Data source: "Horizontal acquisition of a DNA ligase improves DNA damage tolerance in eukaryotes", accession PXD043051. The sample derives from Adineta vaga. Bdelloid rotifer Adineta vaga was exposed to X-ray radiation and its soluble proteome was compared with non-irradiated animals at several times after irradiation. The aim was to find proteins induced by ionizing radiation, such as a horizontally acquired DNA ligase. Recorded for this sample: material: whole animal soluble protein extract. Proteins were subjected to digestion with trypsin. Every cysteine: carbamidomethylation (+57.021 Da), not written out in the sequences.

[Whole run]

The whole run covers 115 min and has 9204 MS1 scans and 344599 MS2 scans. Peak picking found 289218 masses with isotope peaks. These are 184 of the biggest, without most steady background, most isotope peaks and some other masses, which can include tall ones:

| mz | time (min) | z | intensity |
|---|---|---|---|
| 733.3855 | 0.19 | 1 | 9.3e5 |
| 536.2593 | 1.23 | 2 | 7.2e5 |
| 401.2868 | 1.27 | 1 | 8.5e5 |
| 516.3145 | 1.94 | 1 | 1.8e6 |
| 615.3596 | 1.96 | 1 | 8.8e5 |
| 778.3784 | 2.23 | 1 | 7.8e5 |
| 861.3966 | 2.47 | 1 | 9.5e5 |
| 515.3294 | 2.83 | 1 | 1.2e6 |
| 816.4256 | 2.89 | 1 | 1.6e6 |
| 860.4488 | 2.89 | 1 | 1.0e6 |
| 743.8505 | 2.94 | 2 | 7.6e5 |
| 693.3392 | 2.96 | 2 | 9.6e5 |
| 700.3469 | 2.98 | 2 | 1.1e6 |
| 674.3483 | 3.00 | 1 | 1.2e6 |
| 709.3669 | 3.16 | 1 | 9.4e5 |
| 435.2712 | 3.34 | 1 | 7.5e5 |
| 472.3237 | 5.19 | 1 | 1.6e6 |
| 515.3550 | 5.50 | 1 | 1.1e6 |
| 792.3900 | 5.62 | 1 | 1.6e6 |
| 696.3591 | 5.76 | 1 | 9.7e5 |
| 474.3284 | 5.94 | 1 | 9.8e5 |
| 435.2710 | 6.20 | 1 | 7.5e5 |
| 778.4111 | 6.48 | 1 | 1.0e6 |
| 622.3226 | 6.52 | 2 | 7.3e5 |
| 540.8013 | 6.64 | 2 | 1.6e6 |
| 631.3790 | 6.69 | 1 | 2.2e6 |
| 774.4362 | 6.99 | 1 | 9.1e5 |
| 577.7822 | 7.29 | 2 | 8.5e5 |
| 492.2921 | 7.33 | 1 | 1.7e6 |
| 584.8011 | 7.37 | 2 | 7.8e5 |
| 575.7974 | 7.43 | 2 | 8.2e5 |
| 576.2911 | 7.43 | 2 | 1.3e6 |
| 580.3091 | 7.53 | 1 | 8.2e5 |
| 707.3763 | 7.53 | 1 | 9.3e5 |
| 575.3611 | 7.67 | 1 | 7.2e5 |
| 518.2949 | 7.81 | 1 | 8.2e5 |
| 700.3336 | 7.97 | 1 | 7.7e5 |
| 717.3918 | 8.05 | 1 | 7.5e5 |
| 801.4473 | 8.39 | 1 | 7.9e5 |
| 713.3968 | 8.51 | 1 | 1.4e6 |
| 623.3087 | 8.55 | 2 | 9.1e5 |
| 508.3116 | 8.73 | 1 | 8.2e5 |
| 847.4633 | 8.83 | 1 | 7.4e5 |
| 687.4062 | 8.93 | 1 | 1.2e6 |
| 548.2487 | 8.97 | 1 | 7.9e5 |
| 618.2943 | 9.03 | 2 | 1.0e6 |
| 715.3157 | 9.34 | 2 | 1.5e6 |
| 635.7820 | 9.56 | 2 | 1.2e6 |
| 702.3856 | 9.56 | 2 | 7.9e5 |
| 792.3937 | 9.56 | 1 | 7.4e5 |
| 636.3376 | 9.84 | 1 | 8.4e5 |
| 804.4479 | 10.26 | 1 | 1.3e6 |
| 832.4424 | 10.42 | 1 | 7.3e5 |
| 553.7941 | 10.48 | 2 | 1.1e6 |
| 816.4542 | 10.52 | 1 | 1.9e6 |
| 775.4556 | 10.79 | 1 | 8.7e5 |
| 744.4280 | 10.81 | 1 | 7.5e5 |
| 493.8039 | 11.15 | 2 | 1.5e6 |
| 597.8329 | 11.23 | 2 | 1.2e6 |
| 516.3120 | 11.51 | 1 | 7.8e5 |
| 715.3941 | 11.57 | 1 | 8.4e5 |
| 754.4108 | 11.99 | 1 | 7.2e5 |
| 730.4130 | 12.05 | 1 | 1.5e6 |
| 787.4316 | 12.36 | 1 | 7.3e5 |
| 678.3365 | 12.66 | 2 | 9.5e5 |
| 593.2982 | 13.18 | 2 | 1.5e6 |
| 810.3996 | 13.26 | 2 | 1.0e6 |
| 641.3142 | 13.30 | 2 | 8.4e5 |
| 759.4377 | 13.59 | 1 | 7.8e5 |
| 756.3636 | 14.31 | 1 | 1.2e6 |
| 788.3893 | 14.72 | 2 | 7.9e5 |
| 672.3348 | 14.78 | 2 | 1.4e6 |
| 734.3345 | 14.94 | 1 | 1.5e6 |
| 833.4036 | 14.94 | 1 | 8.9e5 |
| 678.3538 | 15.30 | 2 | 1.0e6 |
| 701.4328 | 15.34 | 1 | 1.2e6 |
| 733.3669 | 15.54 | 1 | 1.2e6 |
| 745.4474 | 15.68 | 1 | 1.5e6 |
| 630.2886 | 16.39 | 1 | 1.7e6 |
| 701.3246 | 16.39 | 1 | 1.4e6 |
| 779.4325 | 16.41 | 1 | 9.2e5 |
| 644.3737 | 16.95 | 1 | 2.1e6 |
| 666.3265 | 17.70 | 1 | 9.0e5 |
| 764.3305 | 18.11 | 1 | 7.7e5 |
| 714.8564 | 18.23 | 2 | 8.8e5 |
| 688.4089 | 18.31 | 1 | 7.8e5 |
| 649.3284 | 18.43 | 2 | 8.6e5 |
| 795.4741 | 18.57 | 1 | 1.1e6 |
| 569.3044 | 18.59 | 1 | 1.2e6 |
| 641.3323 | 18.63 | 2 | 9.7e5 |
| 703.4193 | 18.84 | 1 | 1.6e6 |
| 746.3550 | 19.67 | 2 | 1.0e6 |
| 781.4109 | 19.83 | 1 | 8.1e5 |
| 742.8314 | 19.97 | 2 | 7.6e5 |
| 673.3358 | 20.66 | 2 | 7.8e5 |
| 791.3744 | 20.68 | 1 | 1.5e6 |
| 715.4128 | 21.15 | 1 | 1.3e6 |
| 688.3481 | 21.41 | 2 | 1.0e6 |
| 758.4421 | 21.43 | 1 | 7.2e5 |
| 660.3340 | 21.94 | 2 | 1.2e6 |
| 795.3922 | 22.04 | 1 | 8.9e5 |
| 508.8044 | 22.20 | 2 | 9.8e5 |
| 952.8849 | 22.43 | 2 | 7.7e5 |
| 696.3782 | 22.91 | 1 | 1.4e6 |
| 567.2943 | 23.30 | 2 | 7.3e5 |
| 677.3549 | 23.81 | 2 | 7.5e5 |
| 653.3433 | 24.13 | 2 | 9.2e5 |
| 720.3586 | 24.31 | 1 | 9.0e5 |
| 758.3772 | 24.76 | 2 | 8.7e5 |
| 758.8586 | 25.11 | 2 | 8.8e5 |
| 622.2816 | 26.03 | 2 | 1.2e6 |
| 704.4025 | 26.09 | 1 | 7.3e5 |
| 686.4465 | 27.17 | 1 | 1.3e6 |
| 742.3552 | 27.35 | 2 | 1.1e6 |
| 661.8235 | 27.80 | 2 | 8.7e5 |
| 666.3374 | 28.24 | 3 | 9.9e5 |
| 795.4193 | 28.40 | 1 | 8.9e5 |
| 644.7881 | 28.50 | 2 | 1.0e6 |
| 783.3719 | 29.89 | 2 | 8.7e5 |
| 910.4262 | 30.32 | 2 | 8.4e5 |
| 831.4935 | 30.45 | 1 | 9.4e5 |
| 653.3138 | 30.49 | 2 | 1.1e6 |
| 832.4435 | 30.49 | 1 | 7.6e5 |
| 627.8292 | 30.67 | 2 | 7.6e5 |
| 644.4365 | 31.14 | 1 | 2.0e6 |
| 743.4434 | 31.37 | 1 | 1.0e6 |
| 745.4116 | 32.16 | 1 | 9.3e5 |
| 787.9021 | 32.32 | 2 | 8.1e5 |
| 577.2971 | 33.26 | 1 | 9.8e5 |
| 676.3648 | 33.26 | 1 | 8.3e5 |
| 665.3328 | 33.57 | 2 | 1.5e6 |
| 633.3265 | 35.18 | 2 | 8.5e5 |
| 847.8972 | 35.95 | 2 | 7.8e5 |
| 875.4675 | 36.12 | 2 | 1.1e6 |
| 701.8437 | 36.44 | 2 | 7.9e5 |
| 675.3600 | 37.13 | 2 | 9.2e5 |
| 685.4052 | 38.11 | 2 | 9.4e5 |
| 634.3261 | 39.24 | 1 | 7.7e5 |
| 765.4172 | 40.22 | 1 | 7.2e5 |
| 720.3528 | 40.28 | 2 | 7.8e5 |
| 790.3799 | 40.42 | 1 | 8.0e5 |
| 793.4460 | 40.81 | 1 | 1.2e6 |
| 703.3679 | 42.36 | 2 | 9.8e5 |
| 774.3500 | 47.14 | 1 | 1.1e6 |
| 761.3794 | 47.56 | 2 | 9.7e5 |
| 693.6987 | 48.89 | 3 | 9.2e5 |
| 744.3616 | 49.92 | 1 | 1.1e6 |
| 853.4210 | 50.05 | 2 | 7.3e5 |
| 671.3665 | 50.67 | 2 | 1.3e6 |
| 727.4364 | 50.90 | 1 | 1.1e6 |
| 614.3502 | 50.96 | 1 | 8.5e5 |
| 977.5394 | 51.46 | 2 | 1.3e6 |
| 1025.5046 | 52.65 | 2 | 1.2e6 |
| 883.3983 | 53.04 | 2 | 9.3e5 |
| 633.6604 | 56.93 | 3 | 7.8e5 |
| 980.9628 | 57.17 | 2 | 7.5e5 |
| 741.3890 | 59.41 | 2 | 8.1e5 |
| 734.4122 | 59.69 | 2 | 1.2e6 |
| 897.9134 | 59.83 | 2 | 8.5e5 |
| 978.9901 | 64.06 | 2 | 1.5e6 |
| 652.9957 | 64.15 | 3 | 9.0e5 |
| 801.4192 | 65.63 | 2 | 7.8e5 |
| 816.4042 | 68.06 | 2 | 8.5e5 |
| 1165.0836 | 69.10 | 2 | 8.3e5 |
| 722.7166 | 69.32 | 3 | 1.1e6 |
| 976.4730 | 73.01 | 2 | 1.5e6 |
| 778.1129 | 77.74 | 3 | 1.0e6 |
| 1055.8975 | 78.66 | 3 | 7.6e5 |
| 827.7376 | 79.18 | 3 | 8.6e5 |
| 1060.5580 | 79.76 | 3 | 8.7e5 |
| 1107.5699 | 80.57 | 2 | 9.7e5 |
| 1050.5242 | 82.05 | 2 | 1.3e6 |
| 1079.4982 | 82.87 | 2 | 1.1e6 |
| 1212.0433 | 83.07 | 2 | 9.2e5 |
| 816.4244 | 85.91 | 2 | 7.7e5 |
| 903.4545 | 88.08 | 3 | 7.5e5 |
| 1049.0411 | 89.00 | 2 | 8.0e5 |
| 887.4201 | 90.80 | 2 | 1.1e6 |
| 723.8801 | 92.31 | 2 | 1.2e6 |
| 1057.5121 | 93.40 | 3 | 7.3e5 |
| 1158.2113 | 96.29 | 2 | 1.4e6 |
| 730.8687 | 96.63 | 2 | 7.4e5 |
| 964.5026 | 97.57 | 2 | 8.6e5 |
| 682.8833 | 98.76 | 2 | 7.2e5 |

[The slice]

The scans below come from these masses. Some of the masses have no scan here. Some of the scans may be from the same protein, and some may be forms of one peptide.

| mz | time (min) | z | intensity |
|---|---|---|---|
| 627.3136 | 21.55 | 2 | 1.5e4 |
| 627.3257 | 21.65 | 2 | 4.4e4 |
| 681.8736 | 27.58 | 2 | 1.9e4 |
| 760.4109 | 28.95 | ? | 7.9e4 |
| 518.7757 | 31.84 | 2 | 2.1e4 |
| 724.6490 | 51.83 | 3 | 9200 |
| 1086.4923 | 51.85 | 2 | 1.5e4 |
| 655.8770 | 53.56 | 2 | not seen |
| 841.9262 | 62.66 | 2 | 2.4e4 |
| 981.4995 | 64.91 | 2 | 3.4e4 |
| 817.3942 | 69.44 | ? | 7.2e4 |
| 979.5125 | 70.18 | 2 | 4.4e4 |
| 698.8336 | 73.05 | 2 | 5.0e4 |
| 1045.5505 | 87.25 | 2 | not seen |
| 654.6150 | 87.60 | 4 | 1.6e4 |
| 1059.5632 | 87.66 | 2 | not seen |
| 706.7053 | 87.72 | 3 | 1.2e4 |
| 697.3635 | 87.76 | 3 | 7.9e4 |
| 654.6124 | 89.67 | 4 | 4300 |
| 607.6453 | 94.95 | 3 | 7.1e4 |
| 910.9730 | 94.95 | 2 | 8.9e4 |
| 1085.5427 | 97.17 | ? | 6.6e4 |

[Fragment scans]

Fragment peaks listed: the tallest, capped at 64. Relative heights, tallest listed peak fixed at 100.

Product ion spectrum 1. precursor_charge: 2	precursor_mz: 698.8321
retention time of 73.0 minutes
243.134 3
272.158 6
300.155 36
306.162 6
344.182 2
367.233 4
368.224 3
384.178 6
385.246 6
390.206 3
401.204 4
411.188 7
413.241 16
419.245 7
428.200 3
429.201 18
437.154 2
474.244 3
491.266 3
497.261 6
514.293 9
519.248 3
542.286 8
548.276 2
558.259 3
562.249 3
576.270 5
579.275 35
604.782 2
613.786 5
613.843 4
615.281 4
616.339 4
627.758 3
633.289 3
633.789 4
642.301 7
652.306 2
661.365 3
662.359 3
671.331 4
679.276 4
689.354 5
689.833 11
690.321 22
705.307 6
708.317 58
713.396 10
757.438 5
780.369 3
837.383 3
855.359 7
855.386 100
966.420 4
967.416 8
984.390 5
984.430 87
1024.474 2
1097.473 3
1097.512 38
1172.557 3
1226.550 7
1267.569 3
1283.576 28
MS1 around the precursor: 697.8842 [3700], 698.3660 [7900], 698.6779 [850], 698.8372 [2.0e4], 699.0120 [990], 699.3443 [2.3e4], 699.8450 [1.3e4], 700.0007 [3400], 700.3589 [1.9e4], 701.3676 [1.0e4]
Possible peptides:
1) IGELEFECLMR (99%)
Explained peaks: 306.162 y2, 419.245 y3, 579.275 y4, 708.317 y5, 855.386 y6, 428.200 y6 2+, 984.430 y7, 1097.512 y8, 1226.550 y9, 613.786 y9 2+, 1283.576 y10, 642.301 y10 2+, 300.155 b3, 413.241 b4, 542.286 b5, 689.354 b6, 562.249 y4-NH3, 837.383 y6-H2O, 966.420 y7-H2O, 967.416 y7-NH3, 604.782 y9-H2O 2+, 633.289 y10-H2O 2+, 633.789 y10-NH3 2+, 671.331 b6-H2O, 272.158 a3, 385.246 a4, 514.293 a5, 689.833 p-H2O 2+, 690.321 p-NH3 2+, 243.134 internal EL, 390.206 internal LEF, 429.201 internal GELE, 437.154 internal FEC, 519.248 internal ELEF

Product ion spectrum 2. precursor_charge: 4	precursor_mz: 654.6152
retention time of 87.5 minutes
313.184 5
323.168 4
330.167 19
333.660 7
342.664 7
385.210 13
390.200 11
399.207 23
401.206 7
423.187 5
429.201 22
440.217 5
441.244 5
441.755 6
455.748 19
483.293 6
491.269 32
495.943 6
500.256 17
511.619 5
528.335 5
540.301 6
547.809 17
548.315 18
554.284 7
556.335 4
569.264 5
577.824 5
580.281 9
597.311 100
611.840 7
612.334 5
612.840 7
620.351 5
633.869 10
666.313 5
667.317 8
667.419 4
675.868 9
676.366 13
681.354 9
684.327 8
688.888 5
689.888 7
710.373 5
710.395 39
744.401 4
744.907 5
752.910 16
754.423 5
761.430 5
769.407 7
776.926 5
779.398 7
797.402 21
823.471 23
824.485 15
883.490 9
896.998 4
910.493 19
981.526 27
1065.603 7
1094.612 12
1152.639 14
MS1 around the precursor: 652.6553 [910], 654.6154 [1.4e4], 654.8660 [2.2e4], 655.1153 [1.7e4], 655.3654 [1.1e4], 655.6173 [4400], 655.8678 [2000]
Possible peptides:
1) HGPHPASLIALQQISELLLPHTSR (99%)
Explained peaks: 500.256 y4, 597.311 y5, 710.395 y6, 823.471 y7, 1065.603 y9, 1152.639 y10, 761.430 y13 2+, 620.351 y23 4+, 429.201 b4, 684.327 b7, 342.664 b7 2+, 797.402 b8, 399.207 b8 2+, 910.493 b9, 455.748 b9 2+, 981.526 b10, 491.269 b10 2+, 1094.612 b11, 547.809 b11 2+, 611.840 b12 2+, 675.868 b13 2+, 896.998 b17 2+, 580.281 y5-NH3, 688.888 y12-NH3 2+, 752.910 y13-NH3 2+, 666.313 b7-H2O, 333.660 b7-H2O 2+, 779.398 b8-H2O, 390.200 b8-H2O 2+, 401.206 a4, 769.407 a8, 313.184 internal ALQ, 330.167 internal ISE, 441.244 internal ALQQ, 483.293 internal LQQI, 548.315 b11 2+ M+1, 676.366 b13 2+ M+1

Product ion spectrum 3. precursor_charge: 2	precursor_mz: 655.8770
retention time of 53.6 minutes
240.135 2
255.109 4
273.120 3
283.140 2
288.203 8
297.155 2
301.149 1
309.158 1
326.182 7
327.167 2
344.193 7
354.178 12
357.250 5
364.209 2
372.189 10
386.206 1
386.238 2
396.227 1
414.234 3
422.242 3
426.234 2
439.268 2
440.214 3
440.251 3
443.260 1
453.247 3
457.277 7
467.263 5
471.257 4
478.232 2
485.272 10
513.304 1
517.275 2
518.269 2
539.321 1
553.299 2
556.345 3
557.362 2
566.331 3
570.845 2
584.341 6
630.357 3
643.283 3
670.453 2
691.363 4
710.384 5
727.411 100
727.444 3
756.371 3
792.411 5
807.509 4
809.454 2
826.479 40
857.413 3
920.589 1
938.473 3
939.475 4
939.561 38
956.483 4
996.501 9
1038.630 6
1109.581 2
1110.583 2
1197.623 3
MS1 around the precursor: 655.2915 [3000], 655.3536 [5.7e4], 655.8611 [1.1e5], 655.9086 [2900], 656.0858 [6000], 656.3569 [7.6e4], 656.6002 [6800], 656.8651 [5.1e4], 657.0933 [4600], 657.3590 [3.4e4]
Possible peptides:
1) AGGSVIVPINDIR (99%)
Explained peaks: 288.203 y2, 517.275 y4, 630.357 y5, 727.411 y6, 364.209 y6 2+, 826.479 y7, 939.561 y8, 1038.630 y9, 273.120 b4, 372.189 b5, 485.272 b6, 584.341 b7, 386.206 y3-NH3, 710.384 y6-NH3, 809.454 y7-NH3, 255.109 b4-H2O, 354.178 b5-H2O, 467.263 b6-H2O, 566.331 b7-H2O, 344.193 a5, 457.277 a6, 556.345 a7, 301.149 internal GGSV, 440.214 internal PIND, 553.299 internal PINDI

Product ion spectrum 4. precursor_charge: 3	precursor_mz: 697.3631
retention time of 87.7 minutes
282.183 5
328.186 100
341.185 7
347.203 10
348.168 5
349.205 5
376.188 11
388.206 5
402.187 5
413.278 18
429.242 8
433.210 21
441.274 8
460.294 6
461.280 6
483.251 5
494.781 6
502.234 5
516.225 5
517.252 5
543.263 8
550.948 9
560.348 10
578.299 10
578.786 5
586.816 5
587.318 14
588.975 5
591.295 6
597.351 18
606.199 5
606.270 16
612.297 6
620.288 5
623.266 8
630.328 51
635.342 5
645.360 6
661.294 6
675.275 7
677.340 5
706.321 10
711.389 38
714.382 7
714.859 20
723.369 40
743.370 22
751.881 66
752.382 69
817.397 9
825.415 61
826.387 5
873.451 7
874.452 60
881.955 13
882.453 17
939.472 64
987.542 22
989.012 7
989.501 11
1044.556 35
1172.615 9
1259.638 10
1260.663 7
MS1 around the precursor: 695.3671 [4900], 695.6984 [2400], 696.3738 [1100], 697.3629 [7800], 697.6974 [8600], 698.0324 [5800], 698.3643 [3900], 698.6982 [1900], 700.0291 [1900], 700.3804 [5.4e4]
Possible peptides:
1) LVDLFGWSQGIYNHITAR (99%)
Explained peaks: 347.203 y3, 460.294 y4, 597.351 y5, 711.389 y6, 874.452 y7, 987.542 y8, 1044.556 y9, 1172.615 y10, 586.816 y10 2+, 1259.638 y11, 630.328 y11 2+, 723.369 y12 2+, 751.881 y13 2+, 825.415 y14 2+, 881.955 y15 2+, 939.472 y16 2+, 989.012 y17 2+, 328.186 b3, 441.274 b4, 645.360 b6, 578.299 y10-NH3 2+, 714.859 y12-NH3 2+, 743.370 y13-NH3 2+, 873.451 y15-NH3 2+, 413.278 a4, 376.188 internal DLF, 433.210 internal DLFG, 752.382 y13 2+ M+1, 882.453 y15 2+ M+1

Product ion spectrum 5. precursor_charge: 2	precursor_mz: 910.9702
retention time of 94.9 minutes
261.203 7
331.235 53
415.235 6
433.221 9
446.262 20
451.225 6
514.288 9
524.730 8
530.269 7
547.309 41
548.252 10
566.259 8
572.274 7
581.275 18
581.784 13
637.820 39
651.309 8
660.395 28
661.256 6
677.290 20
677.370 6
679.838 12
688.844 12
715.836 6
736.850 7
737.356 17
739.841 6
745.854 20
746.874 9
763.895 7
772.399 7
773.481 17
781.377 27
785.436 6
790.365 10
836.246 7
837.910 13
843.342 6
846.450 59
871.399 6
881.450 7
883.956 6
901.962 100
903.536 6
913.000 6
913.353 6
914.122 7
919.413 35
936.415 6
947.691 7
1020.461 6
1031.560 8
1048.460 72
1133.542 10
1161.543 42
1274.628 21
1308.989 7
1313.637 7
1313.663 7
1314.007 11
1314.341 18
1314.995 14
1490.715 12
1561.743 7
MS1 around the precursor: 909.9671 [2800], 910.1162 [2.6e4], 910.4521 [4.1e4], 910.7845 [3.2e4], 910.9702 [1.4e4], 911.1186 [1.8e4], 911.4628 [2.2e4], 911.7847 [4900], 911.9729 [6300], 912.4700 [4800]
Possible peptides:
1) EFRDELEEIITDALK (99%)
Explained peaks: 331.235 y3, 446.262 y4, 547.309 y5, 660.395 y6, 773.481 y7, 1031.560 y9, 846.450 y14 2+, 433.221 b3, 548.252 b4, 677.290 b5, 790.365 b6, 919.413 b7, 1048.460 b8, 524.730 b8 2+, 1161.543 b9, 581.275 b9 2+, 1274.628 b10, 637.820 b10 2+, 1490.715 b12, 745.854 b12 2+, 1561.743 b13, 781.377 b13 2+, 837.910 b14 2+, 572.274 b9-H2O 2+, 679.838 b11-NH3 2+, 736.850 b12-H2O 2+, 1020.461 a8, 1133.542 a9, 901.962 p-H2O 2+

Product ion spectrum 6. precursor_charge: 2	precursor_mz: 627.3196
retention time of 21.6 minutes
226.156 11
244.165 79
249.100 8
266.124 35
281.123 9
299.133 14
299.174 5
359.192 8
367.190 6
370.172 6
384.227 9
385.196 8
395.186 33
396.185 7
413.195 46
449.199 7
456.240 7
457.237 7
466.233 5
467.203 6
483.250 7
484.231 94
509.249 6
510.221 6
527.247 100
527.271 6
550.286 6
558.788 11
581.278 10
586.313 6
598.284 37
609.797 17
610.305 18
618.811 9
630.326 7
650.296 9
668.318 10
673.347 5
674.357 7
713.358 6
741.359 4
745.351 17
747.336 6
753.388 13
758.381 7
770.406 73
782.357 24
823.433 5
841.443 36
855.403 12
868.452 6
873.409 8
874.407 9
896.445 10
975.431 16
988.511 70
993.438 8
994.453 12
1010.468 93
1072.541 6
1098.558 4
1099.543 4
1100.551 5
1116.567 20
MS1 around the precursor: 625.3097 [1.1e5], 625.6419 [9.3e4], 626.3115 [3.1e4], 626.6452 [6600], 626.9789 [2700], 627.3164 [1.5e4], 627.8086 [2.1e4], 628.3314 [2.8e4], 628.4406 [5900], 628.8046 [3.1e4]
Possible peptides: unidentified

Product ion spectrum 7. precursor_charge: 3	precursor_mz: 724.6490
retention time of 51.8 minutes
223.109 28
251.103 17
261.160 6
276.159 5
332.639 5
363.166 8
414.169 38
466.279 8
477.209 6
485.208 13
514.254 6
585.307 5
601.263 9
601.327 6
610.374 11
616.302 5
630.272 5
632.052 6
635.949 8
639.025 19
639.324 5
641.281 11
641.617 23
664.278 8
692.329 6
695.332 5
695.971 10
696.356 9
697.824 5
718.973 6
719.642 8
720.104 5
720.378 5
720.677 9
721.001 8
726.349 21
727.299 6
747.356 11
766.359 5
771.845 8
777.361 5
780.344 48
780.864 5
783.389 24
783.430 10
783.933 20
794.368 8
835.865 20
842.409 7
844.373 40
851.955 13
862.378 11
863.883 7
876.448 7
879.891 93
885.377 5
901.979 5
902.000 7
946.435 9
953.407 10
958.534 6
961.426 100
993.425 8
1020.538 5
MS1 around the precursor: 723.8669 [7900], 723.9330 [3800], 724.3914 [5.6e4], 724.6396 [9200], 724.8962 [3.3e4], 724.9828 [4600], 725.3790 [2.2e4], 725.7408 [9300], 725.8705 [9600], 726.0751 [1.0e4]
Possible peptides:
1) SYYAQNPFAHMDNDEIEK (99%)
Explained peaks: 276.159 y2, 747.356 y6, 862.378 y7, 993.425 y8, 601.263 y10 2+, 780.344 y13 2+, 844.373 y14 2+, 879.891 y15 2+, 961.426 y16 2+, 251.103 b2, 414.169 b3, 485.208 b4, 727.299 b6, 771.845 y13-NH3 2+, 835.865 y14-NH3 2+, 953.407 b8-H2O, 223.109 a2, 718.973 p-NH3 3+, 363.166 internal YAQ, 477.209 internal YAQN

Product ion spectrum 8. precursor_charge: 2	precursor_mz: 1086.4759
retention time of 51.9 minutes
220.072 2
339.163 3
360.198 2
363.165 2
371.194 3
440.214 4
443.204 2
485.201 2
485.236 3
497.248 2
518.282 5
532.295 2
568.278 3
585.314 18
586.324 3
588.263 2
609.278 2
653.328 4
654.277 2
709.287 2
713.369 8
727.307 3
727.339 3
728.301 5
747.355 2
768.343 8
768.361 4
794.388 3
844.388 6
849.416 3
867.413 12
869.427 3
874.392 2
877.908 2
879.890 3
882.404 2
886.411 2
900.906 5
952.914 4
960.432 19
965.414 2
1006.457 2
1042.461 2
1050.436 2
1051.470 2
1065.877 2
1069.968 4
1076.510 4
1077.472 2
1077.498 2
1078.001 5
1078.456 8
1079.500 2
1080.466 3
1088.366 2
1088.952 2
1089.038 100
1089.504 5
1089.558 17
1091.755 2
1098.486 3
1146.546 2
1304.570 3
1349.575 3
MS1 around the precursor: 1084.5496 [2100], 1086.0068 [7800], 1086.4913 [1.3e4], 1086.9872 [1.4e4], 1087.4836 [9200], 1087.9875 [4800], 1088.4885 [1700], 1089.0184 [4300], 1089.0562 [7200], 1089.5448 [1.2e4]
The same neutral mass as scan 7, at another charge and at about the same time. Recurring here: scan 7's b4, b6, y6, y14 2+ and y15 2+.
Possible peptides:
1) SYYAQNPFAHMDNDEIEK (90%)
Explained peaks: 518.282 y4, 747.355 y6, 844.388 y14 2+, 879.890 y15 2+, 485.201 b4, 727.307 b6, 1042.461 b9, 952.914 y16-NH3 2+, 709.287 b6-H2O, 1077.472 p-H2O 2+

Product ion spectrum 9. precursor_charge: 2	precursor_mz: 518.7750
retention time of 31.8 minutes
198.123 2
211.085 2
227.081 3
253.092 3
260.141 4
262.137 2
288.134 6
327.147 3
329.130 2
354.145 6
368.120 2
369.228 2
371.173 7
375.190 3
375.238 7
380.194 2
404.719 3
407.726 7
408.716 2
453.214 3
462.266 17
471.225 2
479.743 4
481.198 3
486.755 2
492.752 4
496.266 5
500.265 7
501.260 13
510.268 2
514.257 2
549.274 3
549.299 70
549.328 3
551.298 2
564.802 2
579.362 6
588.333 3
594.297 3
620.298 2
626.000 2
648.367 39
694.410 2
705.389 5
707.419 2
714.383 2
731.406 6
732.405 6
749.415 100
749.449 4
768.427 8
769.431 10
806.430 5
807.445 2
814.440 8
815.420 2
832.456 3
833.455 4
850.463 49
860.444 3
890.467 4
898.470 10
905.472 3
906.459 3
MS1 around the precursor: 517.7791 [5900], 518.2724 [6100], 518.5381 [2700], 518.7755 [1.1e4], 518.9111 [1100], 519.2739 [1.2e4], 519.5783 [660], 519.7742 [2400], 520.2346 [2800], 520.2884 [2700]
Possible peptides:
1) WTTVSSLSR (99%)
Explained peaks: 375.238 y3, 462.266 y4, 549.299 y5, 648.367 y6, 749.415 y7, 850.463 y8, 288.134 b2, 731.406 y7-H2O, 832.456 y8-H2O, 371.173 b3-H2O, 260.141 a2, 375.190 internal TVSS

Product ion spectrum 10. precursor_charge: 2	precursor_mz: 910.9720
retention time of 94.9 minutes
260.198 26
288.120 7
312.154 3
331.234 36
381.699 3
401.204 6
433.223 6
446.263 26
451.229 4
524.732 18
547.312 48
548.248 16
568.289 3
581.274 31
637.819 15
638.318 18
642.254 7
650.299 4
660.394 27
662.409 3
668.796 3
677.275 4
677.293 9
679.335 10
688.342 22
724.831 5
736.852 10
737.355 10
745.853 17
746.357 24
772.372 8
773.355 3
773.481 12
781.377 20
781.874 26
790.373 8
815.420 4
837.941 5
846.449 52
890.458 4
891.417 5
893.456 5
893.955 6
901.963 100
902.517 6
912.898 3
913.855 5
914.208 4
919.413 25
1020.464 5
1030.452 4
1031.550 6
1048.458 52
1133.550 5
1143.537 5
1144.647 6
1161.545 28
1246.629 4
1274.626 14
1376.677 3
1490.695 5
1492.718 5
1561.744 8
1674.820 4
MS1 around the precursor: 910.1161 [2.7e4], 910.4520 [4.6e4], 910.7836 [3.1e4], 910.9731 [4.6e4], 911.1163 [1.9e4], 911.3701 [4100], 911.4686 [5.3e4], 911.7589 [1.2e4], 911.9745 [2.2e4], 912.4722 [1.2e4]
The same precursor as scan 5 and at about the same time. The peaks in common include scan 5's b13 2+, y3, y4, y5, y6, y7, y9 and y14 2+.
Possible peptides:
1) EFRDELEEIITDALK (99%)
Explained peaks: 260.198 y2, 331.234 y3, 446.263 y4, 547.312 y5, 660.394 y6, 773.481 y7, 902.517 y8, 1031.550 y9, 1144.647 y10, 846.449 y14 2+, 433.223 b3, 548.248 b4, 677.293 b5, 790.373 b6, 919.413 b7, 1048.458 b8, 524.732 b8 2+, 1161.545 b9, 581.274 b9 2+, 1274.626 b10, 637.819 b10 2+, 688.342 b11 2+, 1490.695 b12, 745.853 b12 2+, 1561.744 b13, 781.377 b13 2+, 1674.820 b14, 837.941 y14-NH3 2+, 772.372 b6-H2O, 773.355 b6-NH3, 1030.452 b8-H2O, 1143.537 b9-H2O, 679.335 b11-H2O 2+, 736.852 b12-H2O 2+, 891.417 a7, 1020.464 a8, 1133.550 a9, 1246.629 a10, 901.963 p-H2O 2+, 288.120 internal TDA, 401.204 internal ITDA, 638.318 b10 2+ M+1, 737.355 b12-H2O 2+ M+1, 746.357 b12 2+ M+1, 781.874 b13 2+ M+1

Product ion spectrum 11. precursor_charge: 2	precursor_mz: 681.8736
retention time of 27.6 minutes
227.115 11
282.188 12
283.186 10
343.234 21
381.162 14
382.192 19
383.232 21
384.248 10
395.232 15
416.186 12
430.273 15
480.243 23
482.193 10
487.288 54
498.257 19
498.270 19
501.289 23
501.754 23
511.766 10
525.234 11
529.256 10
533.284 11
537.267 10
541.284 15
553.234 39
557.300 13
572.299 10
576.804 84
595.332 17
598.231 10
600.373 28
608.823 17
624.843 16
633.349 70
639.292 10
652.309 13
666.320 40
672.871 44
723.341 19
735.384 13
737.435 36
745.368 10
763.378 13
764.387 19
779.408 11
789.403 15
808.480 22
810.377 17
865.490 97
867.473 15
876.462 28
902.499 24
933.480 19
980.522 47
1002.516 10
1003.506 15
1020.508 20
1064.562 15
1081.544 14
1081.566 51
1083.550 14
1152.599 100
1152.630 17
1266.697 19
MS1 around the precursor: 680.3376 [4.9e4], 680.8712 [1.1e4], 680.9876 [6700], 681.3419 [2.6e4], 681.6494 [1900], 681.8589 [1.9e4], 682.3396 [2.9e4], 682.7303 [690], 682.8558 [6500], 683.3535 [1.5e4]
Possible peptides:
1) PIATN(deam)GAHIGSPVK (99%)
Explained peaks: 343.234 y3, 430.273 y4, 487.288 y5, 600.373 y6, 737.435 y7, 808.480 y8, 865.490 y9, 980.522 y10, 1081.566 y11, 541.284 y11 2+, 1152.599 y12, 576.804 y12 2+, 633.349 y13 2+, 383.232 b4, 498.257 b5, 763.378 b8, 382.192 b8 2+, 876.462 b9, 933.480 b10, 1020.508 b11, 608.823 b13 2+, 624.843 y13-NH3 2+, 480.243 b5-H2O, 537.267 b6-H2O, 745.368 b8-H2O, 1002.516 b11-H2O, 501.754 b11-H2O 2+, 735.384 a8, 672.871 p-H2O 2+

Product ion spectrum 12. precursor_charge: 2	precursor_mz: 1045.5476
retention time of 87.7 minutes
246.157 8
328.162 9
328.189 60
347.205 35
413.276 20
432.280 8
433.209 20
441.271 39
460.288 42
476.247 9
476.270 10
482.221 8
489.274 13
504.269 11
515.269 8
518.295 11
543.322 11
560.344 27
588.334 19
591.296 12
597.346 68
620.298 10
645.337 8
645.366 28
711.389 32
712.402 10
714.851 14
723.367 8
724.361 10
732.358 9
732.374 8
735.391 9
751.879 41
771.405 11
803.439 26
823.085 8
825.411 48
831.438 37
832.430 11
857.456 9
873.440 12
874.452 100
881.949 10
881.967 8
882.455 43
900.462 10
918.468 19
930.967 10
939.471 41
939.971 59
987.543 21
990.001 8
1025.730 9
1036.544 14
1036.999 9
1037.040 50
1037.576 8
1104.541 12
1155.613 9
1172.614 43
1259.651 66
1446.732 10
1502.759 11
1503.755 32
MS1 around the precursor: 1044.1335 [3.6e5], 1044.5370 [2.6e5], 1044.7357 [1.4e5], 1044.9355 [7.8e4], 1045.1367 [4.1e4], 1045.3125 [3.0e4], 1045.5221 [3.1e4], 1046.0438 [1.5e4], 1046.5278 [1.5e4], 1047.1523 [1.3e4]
Same neutral mass as scan 4, in a different charge state and at about the same time. Shared peaks include that scan's y8, y10, y11, y12 2+, y13 2+, y14 2+, y15 2+ and y16 2+.
Possible peptides:
1) LVDLFGWSQGIYNHITAR (99%)
Explained peaks: 246.157 y2, 347.205 y3, 460.288 y4, 597.346 y5, 711.389 y6, 874.452 y7, 987.543 y8, 1172.614 y10, 1259.651 y11, 723.367 y12 2+, 1502.759 y13, 751.879 y13 2+, 825.411 y14 2+, 881.949 y15 2+, 939.471 y16 2+, 328.189 b3, 441.271 b4, 588.334 b5, 645.366 b6, 831.438 b7, 918.468 b8, 714.851 y12-NH3 2+, 873.440 y15-NH3 2+, 930.967 y16-NH3 2+, 900.462 b8-H2O, 413.276 a4, 560.344 a5, 803.439 a7, 1036.544 p-H2O 2+, 1037.040 p-NH3 2+, 433.209 internal DLFG, 939.971 y16 2+ M+1

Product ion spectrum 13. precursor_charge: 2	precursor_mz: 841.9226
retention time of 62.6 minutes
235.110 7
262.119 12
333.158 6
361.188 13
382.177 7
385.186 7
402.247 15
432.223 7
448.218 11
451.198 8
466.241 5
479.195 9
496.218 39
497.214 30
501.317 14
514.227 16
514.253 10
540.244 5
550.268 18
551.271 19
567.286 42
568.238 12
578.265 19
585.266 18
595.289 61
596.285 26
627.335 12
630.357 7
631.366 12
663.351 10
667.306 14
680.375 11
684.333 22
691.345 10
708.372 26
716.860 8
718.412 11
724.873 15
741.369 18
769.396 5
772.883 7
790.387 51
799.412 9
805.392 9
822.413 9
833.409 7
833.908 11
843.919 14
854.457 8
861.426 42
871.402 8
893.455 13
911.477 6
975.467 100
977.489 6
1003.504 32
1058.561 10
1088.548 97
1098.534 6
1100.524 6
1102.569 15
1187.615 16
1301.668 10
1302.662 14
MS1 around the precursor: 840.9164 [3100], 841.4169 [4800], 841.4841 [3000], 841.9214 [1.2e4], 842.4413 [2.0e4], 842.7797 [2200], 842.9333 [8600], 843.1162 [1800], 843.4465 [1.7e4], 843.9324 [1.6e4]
Possible peptides:
1) YAFNVINACEVQVR (99%)
Explained peaks: 402.247 y3, 501.317 y4, 630.357 y5, 790.387 y6, 861.426 y7, 975.467 y8, 1088.548 y9, 1187.615 y10, 1301.668 y11, 724.873 y12 2+, 235.110 b2, 382.177 b3, 496.218 b4, 595.289 b5, 708.372 b6, 822.413 b7, 893.455 b8, 479.195 b4-NH3, 578.265 b5-NH3, 691.345 b6-NH3, 805.392 b7-NH3, 680.375 a6, 833.409 p-NH3 2+, 262.119 internal FN, 333.158 internal AFN, 361.188 internal FNV, 432.223 internal AFNV, 833.908 p-NH3 2+ M+1, 1302.662 y11 M+1

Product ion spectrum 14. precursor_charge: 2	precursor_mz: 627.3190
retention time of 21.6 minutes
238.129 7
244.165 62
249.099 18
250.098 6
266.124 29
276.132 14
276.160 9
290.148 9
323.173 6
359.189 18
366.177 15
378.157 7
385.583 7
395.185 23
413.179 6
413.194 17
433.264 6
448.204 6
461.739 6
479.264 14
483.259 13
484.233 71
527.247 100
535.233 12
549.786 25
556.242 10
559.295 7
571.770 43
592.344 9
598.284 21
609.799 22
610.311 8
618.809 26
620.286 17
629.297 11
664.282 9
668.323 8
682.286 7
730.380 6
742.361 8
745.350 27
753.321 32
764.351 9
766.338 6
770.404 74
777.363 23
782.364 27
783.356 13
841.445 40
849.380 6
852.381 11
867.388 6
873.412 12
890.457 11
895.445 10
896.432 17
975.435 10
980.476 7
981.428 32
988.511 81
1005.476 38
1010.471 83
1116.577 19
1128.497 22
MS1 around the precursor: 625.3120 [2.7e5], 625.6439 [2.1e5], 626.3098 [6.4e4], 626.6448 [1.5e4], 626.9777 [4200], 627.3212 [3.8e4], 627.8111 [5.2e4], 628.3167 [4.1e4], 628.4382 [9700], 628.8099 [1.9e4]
Possible peptides: not identified

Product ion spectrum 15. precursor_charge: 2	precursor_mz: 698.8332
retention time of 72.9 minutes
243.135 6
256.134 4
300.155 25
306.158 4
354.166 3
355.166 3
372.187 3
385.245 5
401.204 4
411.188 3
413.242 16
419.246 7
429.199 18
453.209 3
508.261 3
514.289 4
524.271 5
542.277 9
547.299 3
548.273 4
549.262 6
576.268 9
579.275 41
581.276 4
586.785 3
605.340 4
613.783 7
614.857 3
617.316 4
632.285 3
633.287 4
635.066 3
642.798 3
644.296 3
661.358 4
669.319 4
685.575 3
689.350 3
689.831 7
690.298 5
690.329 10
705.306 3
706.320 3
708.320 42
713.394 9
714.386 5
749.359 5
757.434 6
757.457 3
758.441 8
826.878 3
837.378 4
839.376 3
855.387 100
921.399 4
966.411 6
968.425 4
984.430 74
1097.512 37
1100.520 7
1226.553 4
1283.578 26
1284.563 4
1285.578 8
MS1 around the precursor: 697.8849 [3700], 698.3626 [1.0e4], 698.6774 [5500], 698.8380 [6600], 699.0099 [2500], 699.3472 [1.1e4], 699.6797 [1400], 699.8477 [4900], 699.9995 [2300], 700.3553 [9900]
Same precursor as scan 1 and at about the same time. Recurring here: scan 1's y4, y5, y6, y7, y8, y9, y9 2+ and y10.
Possible peptides:
1) IGELEFECLMR (99%)
Explained peaks: 306.158 y2, 419.246 y3, 579.275 y4, 708.320 y5, 855.387 y6, 984.430 y7, 1097.512 y8, 549.262 y8 2+, 1226.553 y9, 613.783 y9 2+, 1283.578 y10, 300.155 b3, 413.242 b4, 542.277 b5, 689.350 b6, 690.298 y5-H2O, 837.378 y6-H2O, 966.411 y7-H2O, 633.287 y10-H2O 2+, 524.271 b5-H2O, 385.245 a4, 514.289 a5, 661.358 a6, 689.831 p-H2O 2+, 690.329 p-NH3 2+, 243.135 internal EL, 429.199 internal GELE

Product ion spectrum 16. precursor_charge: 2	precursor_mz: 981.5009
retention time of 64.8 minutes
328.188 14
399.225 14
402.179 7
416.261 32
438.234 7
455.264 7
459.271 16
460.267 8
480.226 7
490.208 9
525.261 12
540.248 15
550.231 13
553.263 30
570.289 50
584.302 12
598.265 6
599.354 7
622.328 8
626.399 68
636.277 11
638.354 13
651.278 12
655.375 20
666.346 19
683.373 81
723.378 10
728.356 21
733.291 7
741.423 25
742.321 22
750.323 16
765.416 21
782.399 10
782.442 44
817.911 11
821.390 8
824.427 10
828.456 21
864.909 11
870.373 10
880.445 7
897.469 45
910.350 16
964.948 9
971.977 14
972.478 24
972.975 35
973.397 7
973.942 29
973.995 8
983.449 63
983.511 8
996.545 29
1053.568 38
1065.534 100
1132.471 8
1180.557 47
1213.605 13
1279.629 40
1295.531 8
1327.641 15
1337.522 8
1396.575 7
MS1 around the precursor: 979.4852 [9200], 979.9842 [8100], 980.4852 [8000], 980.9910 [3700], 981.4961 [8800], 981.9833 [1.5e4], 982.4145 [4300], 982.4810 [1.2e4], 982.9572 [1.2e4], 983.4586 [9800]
Possible peptides:
1) VDIAGNIVDPGSTTYGINR (99%)
Explained peaks: 459.271 y4, 622.328 y5, 723.378 y6, 824.427 y7, 1065.534 y10, 1180.557 y11, 1279.629 y12, 782.399 y15 2+, 817.911 y16 2+, 328.188 b3, 399.225 b4, 570.289 b6, 683.373 b7, 782.442 b8, 897.469 b9, 438.234 b5-H2O, 553.263 b6-NH3, 666.346 b7-NH3, 765.416 b8-NH3, 880.445 b9-NH3, 655.375 a7

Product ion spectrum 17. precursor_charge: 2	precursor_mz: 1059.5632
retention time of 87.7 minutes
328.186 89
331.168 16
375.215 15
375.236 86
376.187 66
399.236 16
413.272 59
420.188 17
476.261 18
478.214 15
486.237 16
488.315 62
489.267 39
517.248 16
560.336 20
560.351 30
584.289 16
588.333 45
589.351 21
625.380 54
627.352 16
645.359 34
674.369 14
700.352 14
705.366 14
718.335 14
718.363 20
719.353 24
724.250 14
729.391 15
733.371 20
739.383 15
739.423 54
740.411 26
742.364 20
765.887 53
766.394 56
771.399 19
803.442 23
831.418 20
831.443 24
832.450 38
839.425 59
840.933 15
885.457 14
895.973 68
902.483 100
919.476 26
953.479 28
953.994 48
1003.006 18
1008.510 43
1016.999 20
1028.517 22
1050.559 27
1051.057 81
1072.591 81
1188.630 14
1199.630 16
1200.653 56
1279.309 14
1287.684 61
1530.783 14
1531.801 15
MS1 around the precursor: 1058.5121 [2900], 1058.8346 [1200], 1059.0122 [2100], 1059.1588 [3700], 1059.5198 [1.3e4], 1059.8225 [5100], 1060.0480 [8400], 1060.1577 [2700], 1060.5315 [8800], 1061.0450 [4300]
Possible peptides:
1) LVDLFGWSQGIYNHITVR (99%)
Explained peaks: 375.236 y3, 488.315 y4, 625.380 y5, 739.423 y6, 902.483 y7, 1072.591 y9, 1200.653 y10, 1287.684 y11, 1530.783 y13, 765.887 y13 2+, 839.425 y14 2+, 895.973 y15 2+, 953.479 y16 2+, 1003.006 y17 2+, 328.186 b3, 588.333 b5, 645.359 b6, 831.443 b7, 885.457 y7-NH3, 627.352 b6-H2O, 1028.517 b9-H2O, 1199.630 b11-NH3, 803.442 a7, 1050.559 p-H2O 2+, 1051.057 p-NH3 2+, 376.187 internal DLF, 766.394 y13 2+ M+1

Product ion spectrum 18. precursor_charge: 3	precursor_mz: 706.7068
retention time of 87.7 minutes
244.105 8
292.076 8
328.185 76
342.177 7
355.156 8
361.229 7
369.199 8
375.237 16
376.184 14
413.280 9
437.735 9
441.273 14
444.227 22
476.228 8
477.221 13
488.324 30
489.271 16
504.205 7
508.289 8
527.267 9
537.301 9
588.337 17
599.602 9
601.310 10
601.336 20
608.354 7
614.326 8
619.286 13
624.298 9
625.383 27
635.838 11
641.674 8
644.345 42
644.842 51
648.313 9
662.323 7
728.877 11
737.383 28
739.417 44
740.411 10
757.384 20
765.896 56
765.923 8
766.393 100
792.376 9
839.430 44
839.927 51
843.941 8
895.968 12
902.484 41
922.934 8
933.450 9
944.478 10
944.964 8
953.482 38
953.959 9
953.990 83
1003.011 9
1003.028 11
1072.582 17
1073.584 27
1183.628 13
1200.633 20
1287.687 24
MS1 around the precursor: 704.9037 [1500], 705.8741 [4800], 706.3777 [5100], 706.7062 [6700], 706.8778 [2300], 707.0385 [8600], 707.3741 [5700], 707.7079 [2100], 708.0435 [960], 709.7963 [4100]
The same neutral mass as scan 17, at another charge and at about the same time. Recurring here: scan 17's y9, y10, y11, y13 2+, y14 2+, y15 2+, y16 2+ and y17 2+.
Possible peptides:
1) LVDLFGWSQGIYNHITVR (99%)
Explained peaks: 375.237 y3, 488.324 y4, 625.383 y5, 739.417 y6, 902.484 y7, 508.289 y8 2+, 1072.582 y9, 1200.633 y10, 1287.687 y11, 644.345 y11 2+, 737.383 y12 2+, 765.896 y13 2+, 839.430 y14 2+, 895.968 y15 2+, 953.482 y16 2+, 1003.011 y17 2+, 328.185 b3, 441.273 b4, 588.337 b5, 608.354 y5-NH3, 1183.628 y10-NH3, 635.838 y11-NH3 2+, 728.877 y12-NH3 2+, 757.384 y13-NH3 2+, 944.478 y16-H2O 2+, 944.964 y16-NH3 2+, 376.184 internal DLF, 644.842 y11 2+ M+1, 766.393 y13 2+ M+1, 839.927 y14 2+ M+1, 953.990 y16 2+ M+1

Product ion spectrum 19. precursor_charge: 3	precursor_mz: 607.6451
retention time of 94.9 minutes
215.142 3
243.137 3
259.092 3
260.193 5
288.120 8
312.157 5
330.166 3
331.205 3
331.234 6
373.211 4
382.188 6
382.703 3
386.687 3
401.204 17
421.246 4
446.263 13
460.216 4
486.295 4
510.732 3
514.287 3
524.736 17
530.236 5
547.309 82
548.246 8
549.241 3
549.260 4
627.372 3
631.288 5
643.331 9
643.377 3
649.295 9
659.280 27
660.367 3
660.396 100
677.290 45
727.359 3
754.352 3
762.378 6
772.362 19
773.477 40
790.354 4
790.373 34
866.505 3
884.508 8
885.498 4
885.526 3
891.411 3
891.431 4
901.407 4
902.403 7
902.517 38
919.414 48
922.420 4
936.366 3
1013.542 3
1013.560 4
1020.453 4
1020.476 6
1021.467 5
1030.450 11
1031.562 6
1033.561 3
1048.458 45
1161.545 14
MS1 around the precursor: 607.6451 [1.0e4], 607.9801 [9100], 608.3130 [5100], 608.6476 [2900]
The same neutral mass as scan 5, in a different charge state and at about the same time. Recurring here: that scan's b8 2+, b9, y3, y4, y5, y6, y7 and y9.
Possible peptides:
1) EFRDELEEIITDALK (99%)
Explained peaks: 260.193 y2, 331.234 y3, 446.263 y4, 547.309 y5, 660.396 y6, 773.477 y7, 902.517 y8, 1031.562 y9, 548.246 b4, 677.290 b5, 790.373 b6, 919.414 b7, 460.216 b7 2+, 1048.458 b8, 524.736 b8 2+, 1161.545 b9, 884.508 y8-H2O, 885.498 y8-NH3, 1013.560 y9-H2O, 530.236 b4-H2O, 659.280 b5-H2O, 772.362 b6-H2O, 386.687 b6-H2O 2+, 901.407 b7-H2O, 1030.450 b8-H2O, 649.295 a5, 762.378 a6, 259.092 internal EE, 288.120 internal TDA, 312.157 internal ITD-H2O, 330.166 internal ITD, 401.204 internal ITDA

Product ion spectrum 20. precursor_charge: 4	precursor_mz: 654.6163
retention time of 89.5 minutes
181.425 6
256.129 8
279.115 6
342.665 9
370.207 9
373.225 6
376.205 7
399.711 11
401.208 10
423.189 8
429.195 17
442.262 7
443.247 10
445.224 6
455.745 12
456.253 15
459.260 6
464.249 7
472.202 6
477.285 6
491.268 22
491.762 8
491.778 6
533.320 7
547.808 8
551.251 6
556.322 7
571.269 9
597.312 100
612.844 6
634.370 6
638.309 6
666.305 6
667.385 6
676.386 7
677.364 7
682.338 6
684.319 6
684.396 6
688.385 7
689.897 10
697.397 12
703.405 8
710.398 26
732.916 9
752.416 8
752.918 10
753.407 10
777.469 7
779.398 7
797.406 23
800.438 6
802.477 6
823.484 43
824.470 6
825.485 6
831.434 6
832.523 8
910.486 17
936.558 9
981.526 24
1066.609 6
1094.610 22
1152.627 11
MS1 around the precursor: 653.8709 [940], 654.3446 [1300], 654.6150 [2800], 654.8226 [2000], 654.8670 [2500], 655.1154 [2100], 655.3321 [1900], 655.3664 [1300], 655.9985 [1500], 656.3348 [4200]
The same precursor as scan 2, but 2 min later. Shared peaks include scan 2's b10, b10 2+, b11, b11 2+, y5, y6, y7 and y10.
Possible peptides:
1) HGPHPASLIALQQISELLLPHTSR (99%)
Explained peaks: 597.312 y5, 710.398 y6, 823.484 y7, 936.558 y8, 1152.627 y10, 697.397 y12 2+, 429.195 b4, 684.319 b7, 342.665 b7 2+, 797.406 b8, 910.486 b9, 455.745 b9 2+, 981.526 b10, 491.268 b10 2+, 1094.610 b11, 547.808 b11 2+, 688.385 y12-H2O 2+, 752.416 y13-H2O 2+, 752.918 y13-NH3 2+, 666.305 b7-H2O, 779.398 b8-H2O, 831.434 b16-H2O 2+, 401.208 a4, 1066.609 a11, 256.129 internal PAS, 370.207 internal LQQ, 443.247 internal ISEL

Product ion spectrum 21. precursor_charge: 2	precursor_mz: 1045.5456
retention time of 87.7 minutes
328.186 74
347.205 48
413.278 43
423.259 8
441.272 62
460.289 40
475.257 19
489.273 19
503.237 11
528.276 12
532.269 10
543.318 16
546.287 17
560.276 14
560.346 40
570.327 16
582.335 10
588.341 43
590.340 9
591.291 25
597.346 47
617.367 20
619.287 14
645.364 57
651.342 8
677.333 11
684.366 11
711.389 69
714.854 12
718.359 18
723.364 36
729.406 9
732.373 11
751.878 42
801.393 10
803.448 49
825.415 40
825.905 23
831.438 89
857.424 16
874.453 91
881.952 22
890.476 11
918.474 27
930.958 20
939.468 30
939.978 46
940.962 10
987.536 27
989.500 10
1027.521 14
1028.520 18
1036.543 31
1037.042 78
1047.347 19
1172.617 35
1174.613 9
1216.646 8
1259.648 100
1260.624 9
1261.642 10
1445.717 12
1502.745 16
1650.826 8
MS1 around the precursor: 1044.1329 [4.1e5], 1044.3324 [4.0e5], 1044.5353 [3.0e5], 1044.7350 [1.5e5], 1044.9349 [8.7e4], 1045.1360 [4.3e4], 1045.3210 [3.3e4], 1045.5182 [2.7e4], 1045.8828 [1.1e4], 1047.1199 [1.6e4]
Same precursor as scan 12 and at about the same time. The peaks in common include that scan's y10, y11, y12 2+, y13, y13 2+, y14 2+, y15 2+ and y16 2+.
Possible peptides:
1) LVDLFGWSQGIYNHITAR (99%)
Explained peaks: 347.205 y3, 460.289 y4, 597.346 y5, 711.389 y6, 874.453 y7, 987.536 y8, 1172.617 y10, 1259.648 y11, 1445.717 y12, 723.364 y12 2+, 1502.745 y13, 751.878 y13 2+, 825.415 y14 2+, 881.952 y15 2+, 939.468 y16 2+, 328.186 b3, 441.272 b4, 588.341 b5, 645.364 b6, 831.438 b7, 918.474 b8, 1216.646 b11, 857.424 y7-NH3, 1027.521 y9-NH3, 714.854 y12-NH3 2+, 930.958 y16-NH3 2+, 423.259 b4-H2O, 570.327 b5-H2O, 1028.520 b9-H2O, 413.278 a4, 560.346 a5, 617.367 a6, 803.448 a7, 890.476 a8, 1036.543 p-H2O 2+, 1037.042 p-NH3 2+, 475.257 internal VDLF, 939.978 y16 2+ M+1

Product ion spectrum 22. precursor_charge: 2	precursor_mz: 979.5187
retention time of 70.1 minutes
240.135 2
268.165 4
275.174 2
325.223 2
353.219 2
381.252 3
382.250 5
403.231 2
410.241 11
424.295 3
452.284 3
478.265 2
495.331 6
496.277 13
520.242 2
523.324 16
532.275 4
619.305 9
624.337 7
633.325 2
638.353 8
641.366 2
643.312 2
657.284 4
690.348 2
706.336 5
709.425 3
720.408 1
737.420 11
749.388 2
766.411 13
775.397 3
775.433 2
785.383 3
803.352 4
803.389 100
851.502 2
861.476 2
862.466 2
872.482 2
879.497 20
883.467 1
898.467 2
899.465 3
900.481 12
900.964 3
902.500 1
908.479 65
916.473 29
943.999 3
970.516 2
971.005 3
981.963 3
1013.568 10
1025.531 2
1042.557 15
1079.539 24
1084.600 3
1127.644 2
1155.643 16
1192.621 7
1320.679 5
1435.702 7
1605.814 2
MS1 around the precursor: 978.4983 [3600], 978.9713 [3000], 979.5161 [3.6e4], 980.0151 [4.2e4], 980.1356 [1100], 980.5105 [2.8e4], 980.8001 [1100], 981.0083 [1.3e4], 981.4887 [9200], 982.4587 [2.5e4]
Possible peptides:
1) AAPIGIDQLYLPSSEQQK (99%)
Explained peaks: 275.174 y2, 403.231 y3, 532.275 y4, 619.305 y5, 706.336 y6, 803.389 y7, 916.473 y8, 1079.539 y9, 1192.621 y10, 1320.679 y11, 1435.702 y12, 1605.814 y14, 908.479 y16 2+, 943.999 y17 2+, 240.135 b3, 353.219 b4, 410.241 b5, 523.324 b6, 638.353 b7, 766.411 b8, 879.497 b9, 1042.557 b10, 1155.643 b11, 785.383 y7-H2O, 898.467 y8-H2O, 749.388 b8-NH3, 861.476 b9-H2O, 862.466 b9-NH3, 1025.531 b10-NH3, 325.223 a4, 495.331 a6, 851.502 a9, 1127.644 a11, 970.516 p-H2O 2+, 971.005 p-NH3 2+, 268.165 internal PIG, 381.252 internal PIGI, 496.277 internal PIGID, 520.242 internal DQLY, 624.337 internal PIGIDQ, 657.284 internal PSSEQQ

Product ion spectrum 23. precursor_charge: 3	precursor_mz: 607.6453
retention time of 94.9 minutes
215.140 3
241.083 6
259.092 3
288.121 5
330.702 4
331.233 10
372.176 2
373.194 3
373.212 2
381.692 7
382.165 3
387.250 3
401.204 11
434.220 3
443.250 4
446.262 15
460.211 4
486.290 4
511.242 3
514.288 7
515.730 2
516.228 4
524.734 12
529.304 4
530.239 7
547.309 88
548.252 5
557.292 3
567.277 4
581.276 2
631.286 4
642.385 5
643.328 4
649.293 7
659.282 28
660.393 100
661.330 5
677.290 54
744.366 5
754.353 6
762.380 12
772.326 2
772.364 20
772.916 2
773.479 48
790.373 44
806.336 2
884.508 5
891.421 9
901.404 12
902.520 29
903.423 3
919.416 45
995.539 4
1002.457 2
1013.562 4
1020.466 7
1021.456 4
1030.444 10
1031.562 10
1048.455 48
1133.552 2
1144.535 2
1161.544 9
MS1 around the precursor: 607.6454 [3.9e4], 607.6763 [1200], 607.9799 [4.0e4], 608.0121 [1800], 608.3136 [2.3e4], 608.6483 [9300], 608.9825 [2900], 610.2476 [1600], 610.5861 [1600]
The same precursor as scan 19 and at about the same time. Recurring here: scan 19's b9, y3, y4, y5, y6, y7, y8 and y9.
Possible peptides:
1) EFRDELEEIITDALK (99%)
Explained peaks: 331.233 y3, 446.262 y4, 547.309 y5, 660.393 y6, 330.702 y6 2+, 773.479 y7, 902.520 y8, 1031.562 y9, 772.916 y13 2+, 548.252 b4, 677.290 b5, 790.373 b6, 919.416 b7, 460.211 b7 2+, 1048.455 b8, 524.734 b8 2+, 1161.544 b9, 581.276 b9 2+, 529.304 y5-H2O, 642.385 y6-H2O, 884.508 y8-H2O, 443.250 y8-NH3 2+, 1013.562 y9-H2O, 530.239 b4-H2O, 659.282 b5-H2O, 772.364 b6-H2O, 901.404 b7-H2O, 1030.444 b8-H2O, 515.730 b8-H2O 2+, 649.293 a5, 762.380 a6, 891.421 a7, 1020.466 a8, 1133.552 a9, 215.140 internal IT, 241.083 internal EE-H2O, 259.092 internal EE, 288.121 internal TDA, 372.176 internal ELE, 401.204 internal ITDA

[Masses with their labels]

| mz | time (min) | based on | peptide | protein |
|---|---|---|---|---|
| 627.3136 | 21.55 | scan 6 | unknown | - |
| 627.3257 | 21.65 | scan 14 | unknown | - |
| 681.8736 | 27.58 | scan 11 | PIATN(deam)GAHIGSPVK | a variant or close relative of Class II aldolase/adducin N-terminal domain-containing protein (A0A815LUC0) |
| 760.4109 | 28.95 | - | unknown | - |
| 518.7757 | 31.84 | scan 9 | WTTVSSLSR | Class II aldolase/adducin N-terminal domain-containing protein (A0A815LUC0) |
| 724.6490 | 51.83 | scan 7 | SYYAQNPFAHMDNDEIEK | a variant or close relative of Class II aldolase/adducin N-terminal domain-containing protein (A0A815LUC0) |
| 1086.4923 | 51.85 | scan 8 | SYYAQNPFAHMDNDEIEK | a variant or close relative of Class II aldolase/adducin N-terminal domain-containing protein (A0A815LUC0) |
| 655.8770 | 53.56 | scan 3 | AGGSVIVPINDIR | Class II aldolase/adducin N-terminal domain-containing protein (A0A815LUC0) |
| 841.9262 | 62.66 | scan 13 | YAFNVINACEVQVR | a variant or close relative of Class II aldolase/adducin N-terminal domain-containing protein (A0A815LUC0) |
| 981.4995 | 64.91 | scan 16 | VDIAGNIVDPGSTTYGINR | a variant or close relative of Class II aldolase/adducin N-terminal domain-containing protein (A0A815LUC0) |
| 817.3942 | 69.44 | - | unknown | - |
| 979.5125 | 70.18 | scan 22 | AAPIGIDQLYLPSSEQQK | a variant or close relative of Class II aldolase/adducin N-terminal domain-containing protein (A0A815LUC0) |
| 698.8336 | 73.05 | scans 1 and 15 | IGELEFECLMR | a variant or close relative of Class II aldolase/adducin N-terminal domain-containing protein (A0A815LUC0) |
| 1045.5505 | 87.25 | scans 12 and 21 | LVDLFGWSQGIYNHITAR | Class II aldolase/adducin N-terminal domain-containing protein (A0A815LUC0) |
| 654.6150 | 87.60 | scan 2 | HGPHPASLIALQQISELLLPHTSR | Class II aldolase/adducin N-terminal domain-containing protein (A0A815LUC0) |
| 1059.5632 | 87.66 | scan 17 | LVDLFGWSQGIYNHITVR | a variant or close relative of Class II aldolase/adducin N-terminal domain-containing protein (A0A815LUC0) |
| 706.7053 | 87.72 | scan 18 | LVDLFGWSQGIYNHITVR | a variant or close relative of Class II aldolase/adducin N-terminal domain-containing protein (A0A815LUC0) |
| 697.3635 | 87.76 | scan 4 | LVDLFGWSQGIYNHITAR | Class II aldolase/adducin N-terminal domain-containing protein (A0A815LUC0) |
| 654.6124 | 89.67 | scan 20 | HGPHPASLIALQQISELLLPHTSR | Class II aldolase/adducin N-terminal domain-containing protein (A0A815LUC0) |
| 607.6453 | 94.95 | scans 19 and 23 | EFRDELEEIITDALK | Class II aldolase/adducin N-terminal domain-containing protein (A0A815LUC0) |
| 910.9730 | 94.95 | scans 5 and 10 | EFRDELEEIITDALK | Class II aldolase/adducin N-terminal domain-containing protein (A0A815LUC0) |
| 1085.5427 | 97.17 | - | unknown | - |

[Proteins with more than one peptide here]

- Scans 1, 2, 3, 4, 5, 7, 8, 9, 10, 11, 12, 13, 15, 16, 17, 18, 19, 20, 21, 22 and 23: 12 peptides of Class II aldolase/adducin N-terminal domain-containing protein (IZO911_LOCUS40332, A0A815LUC0, Adineta steineri) or of its close relatives.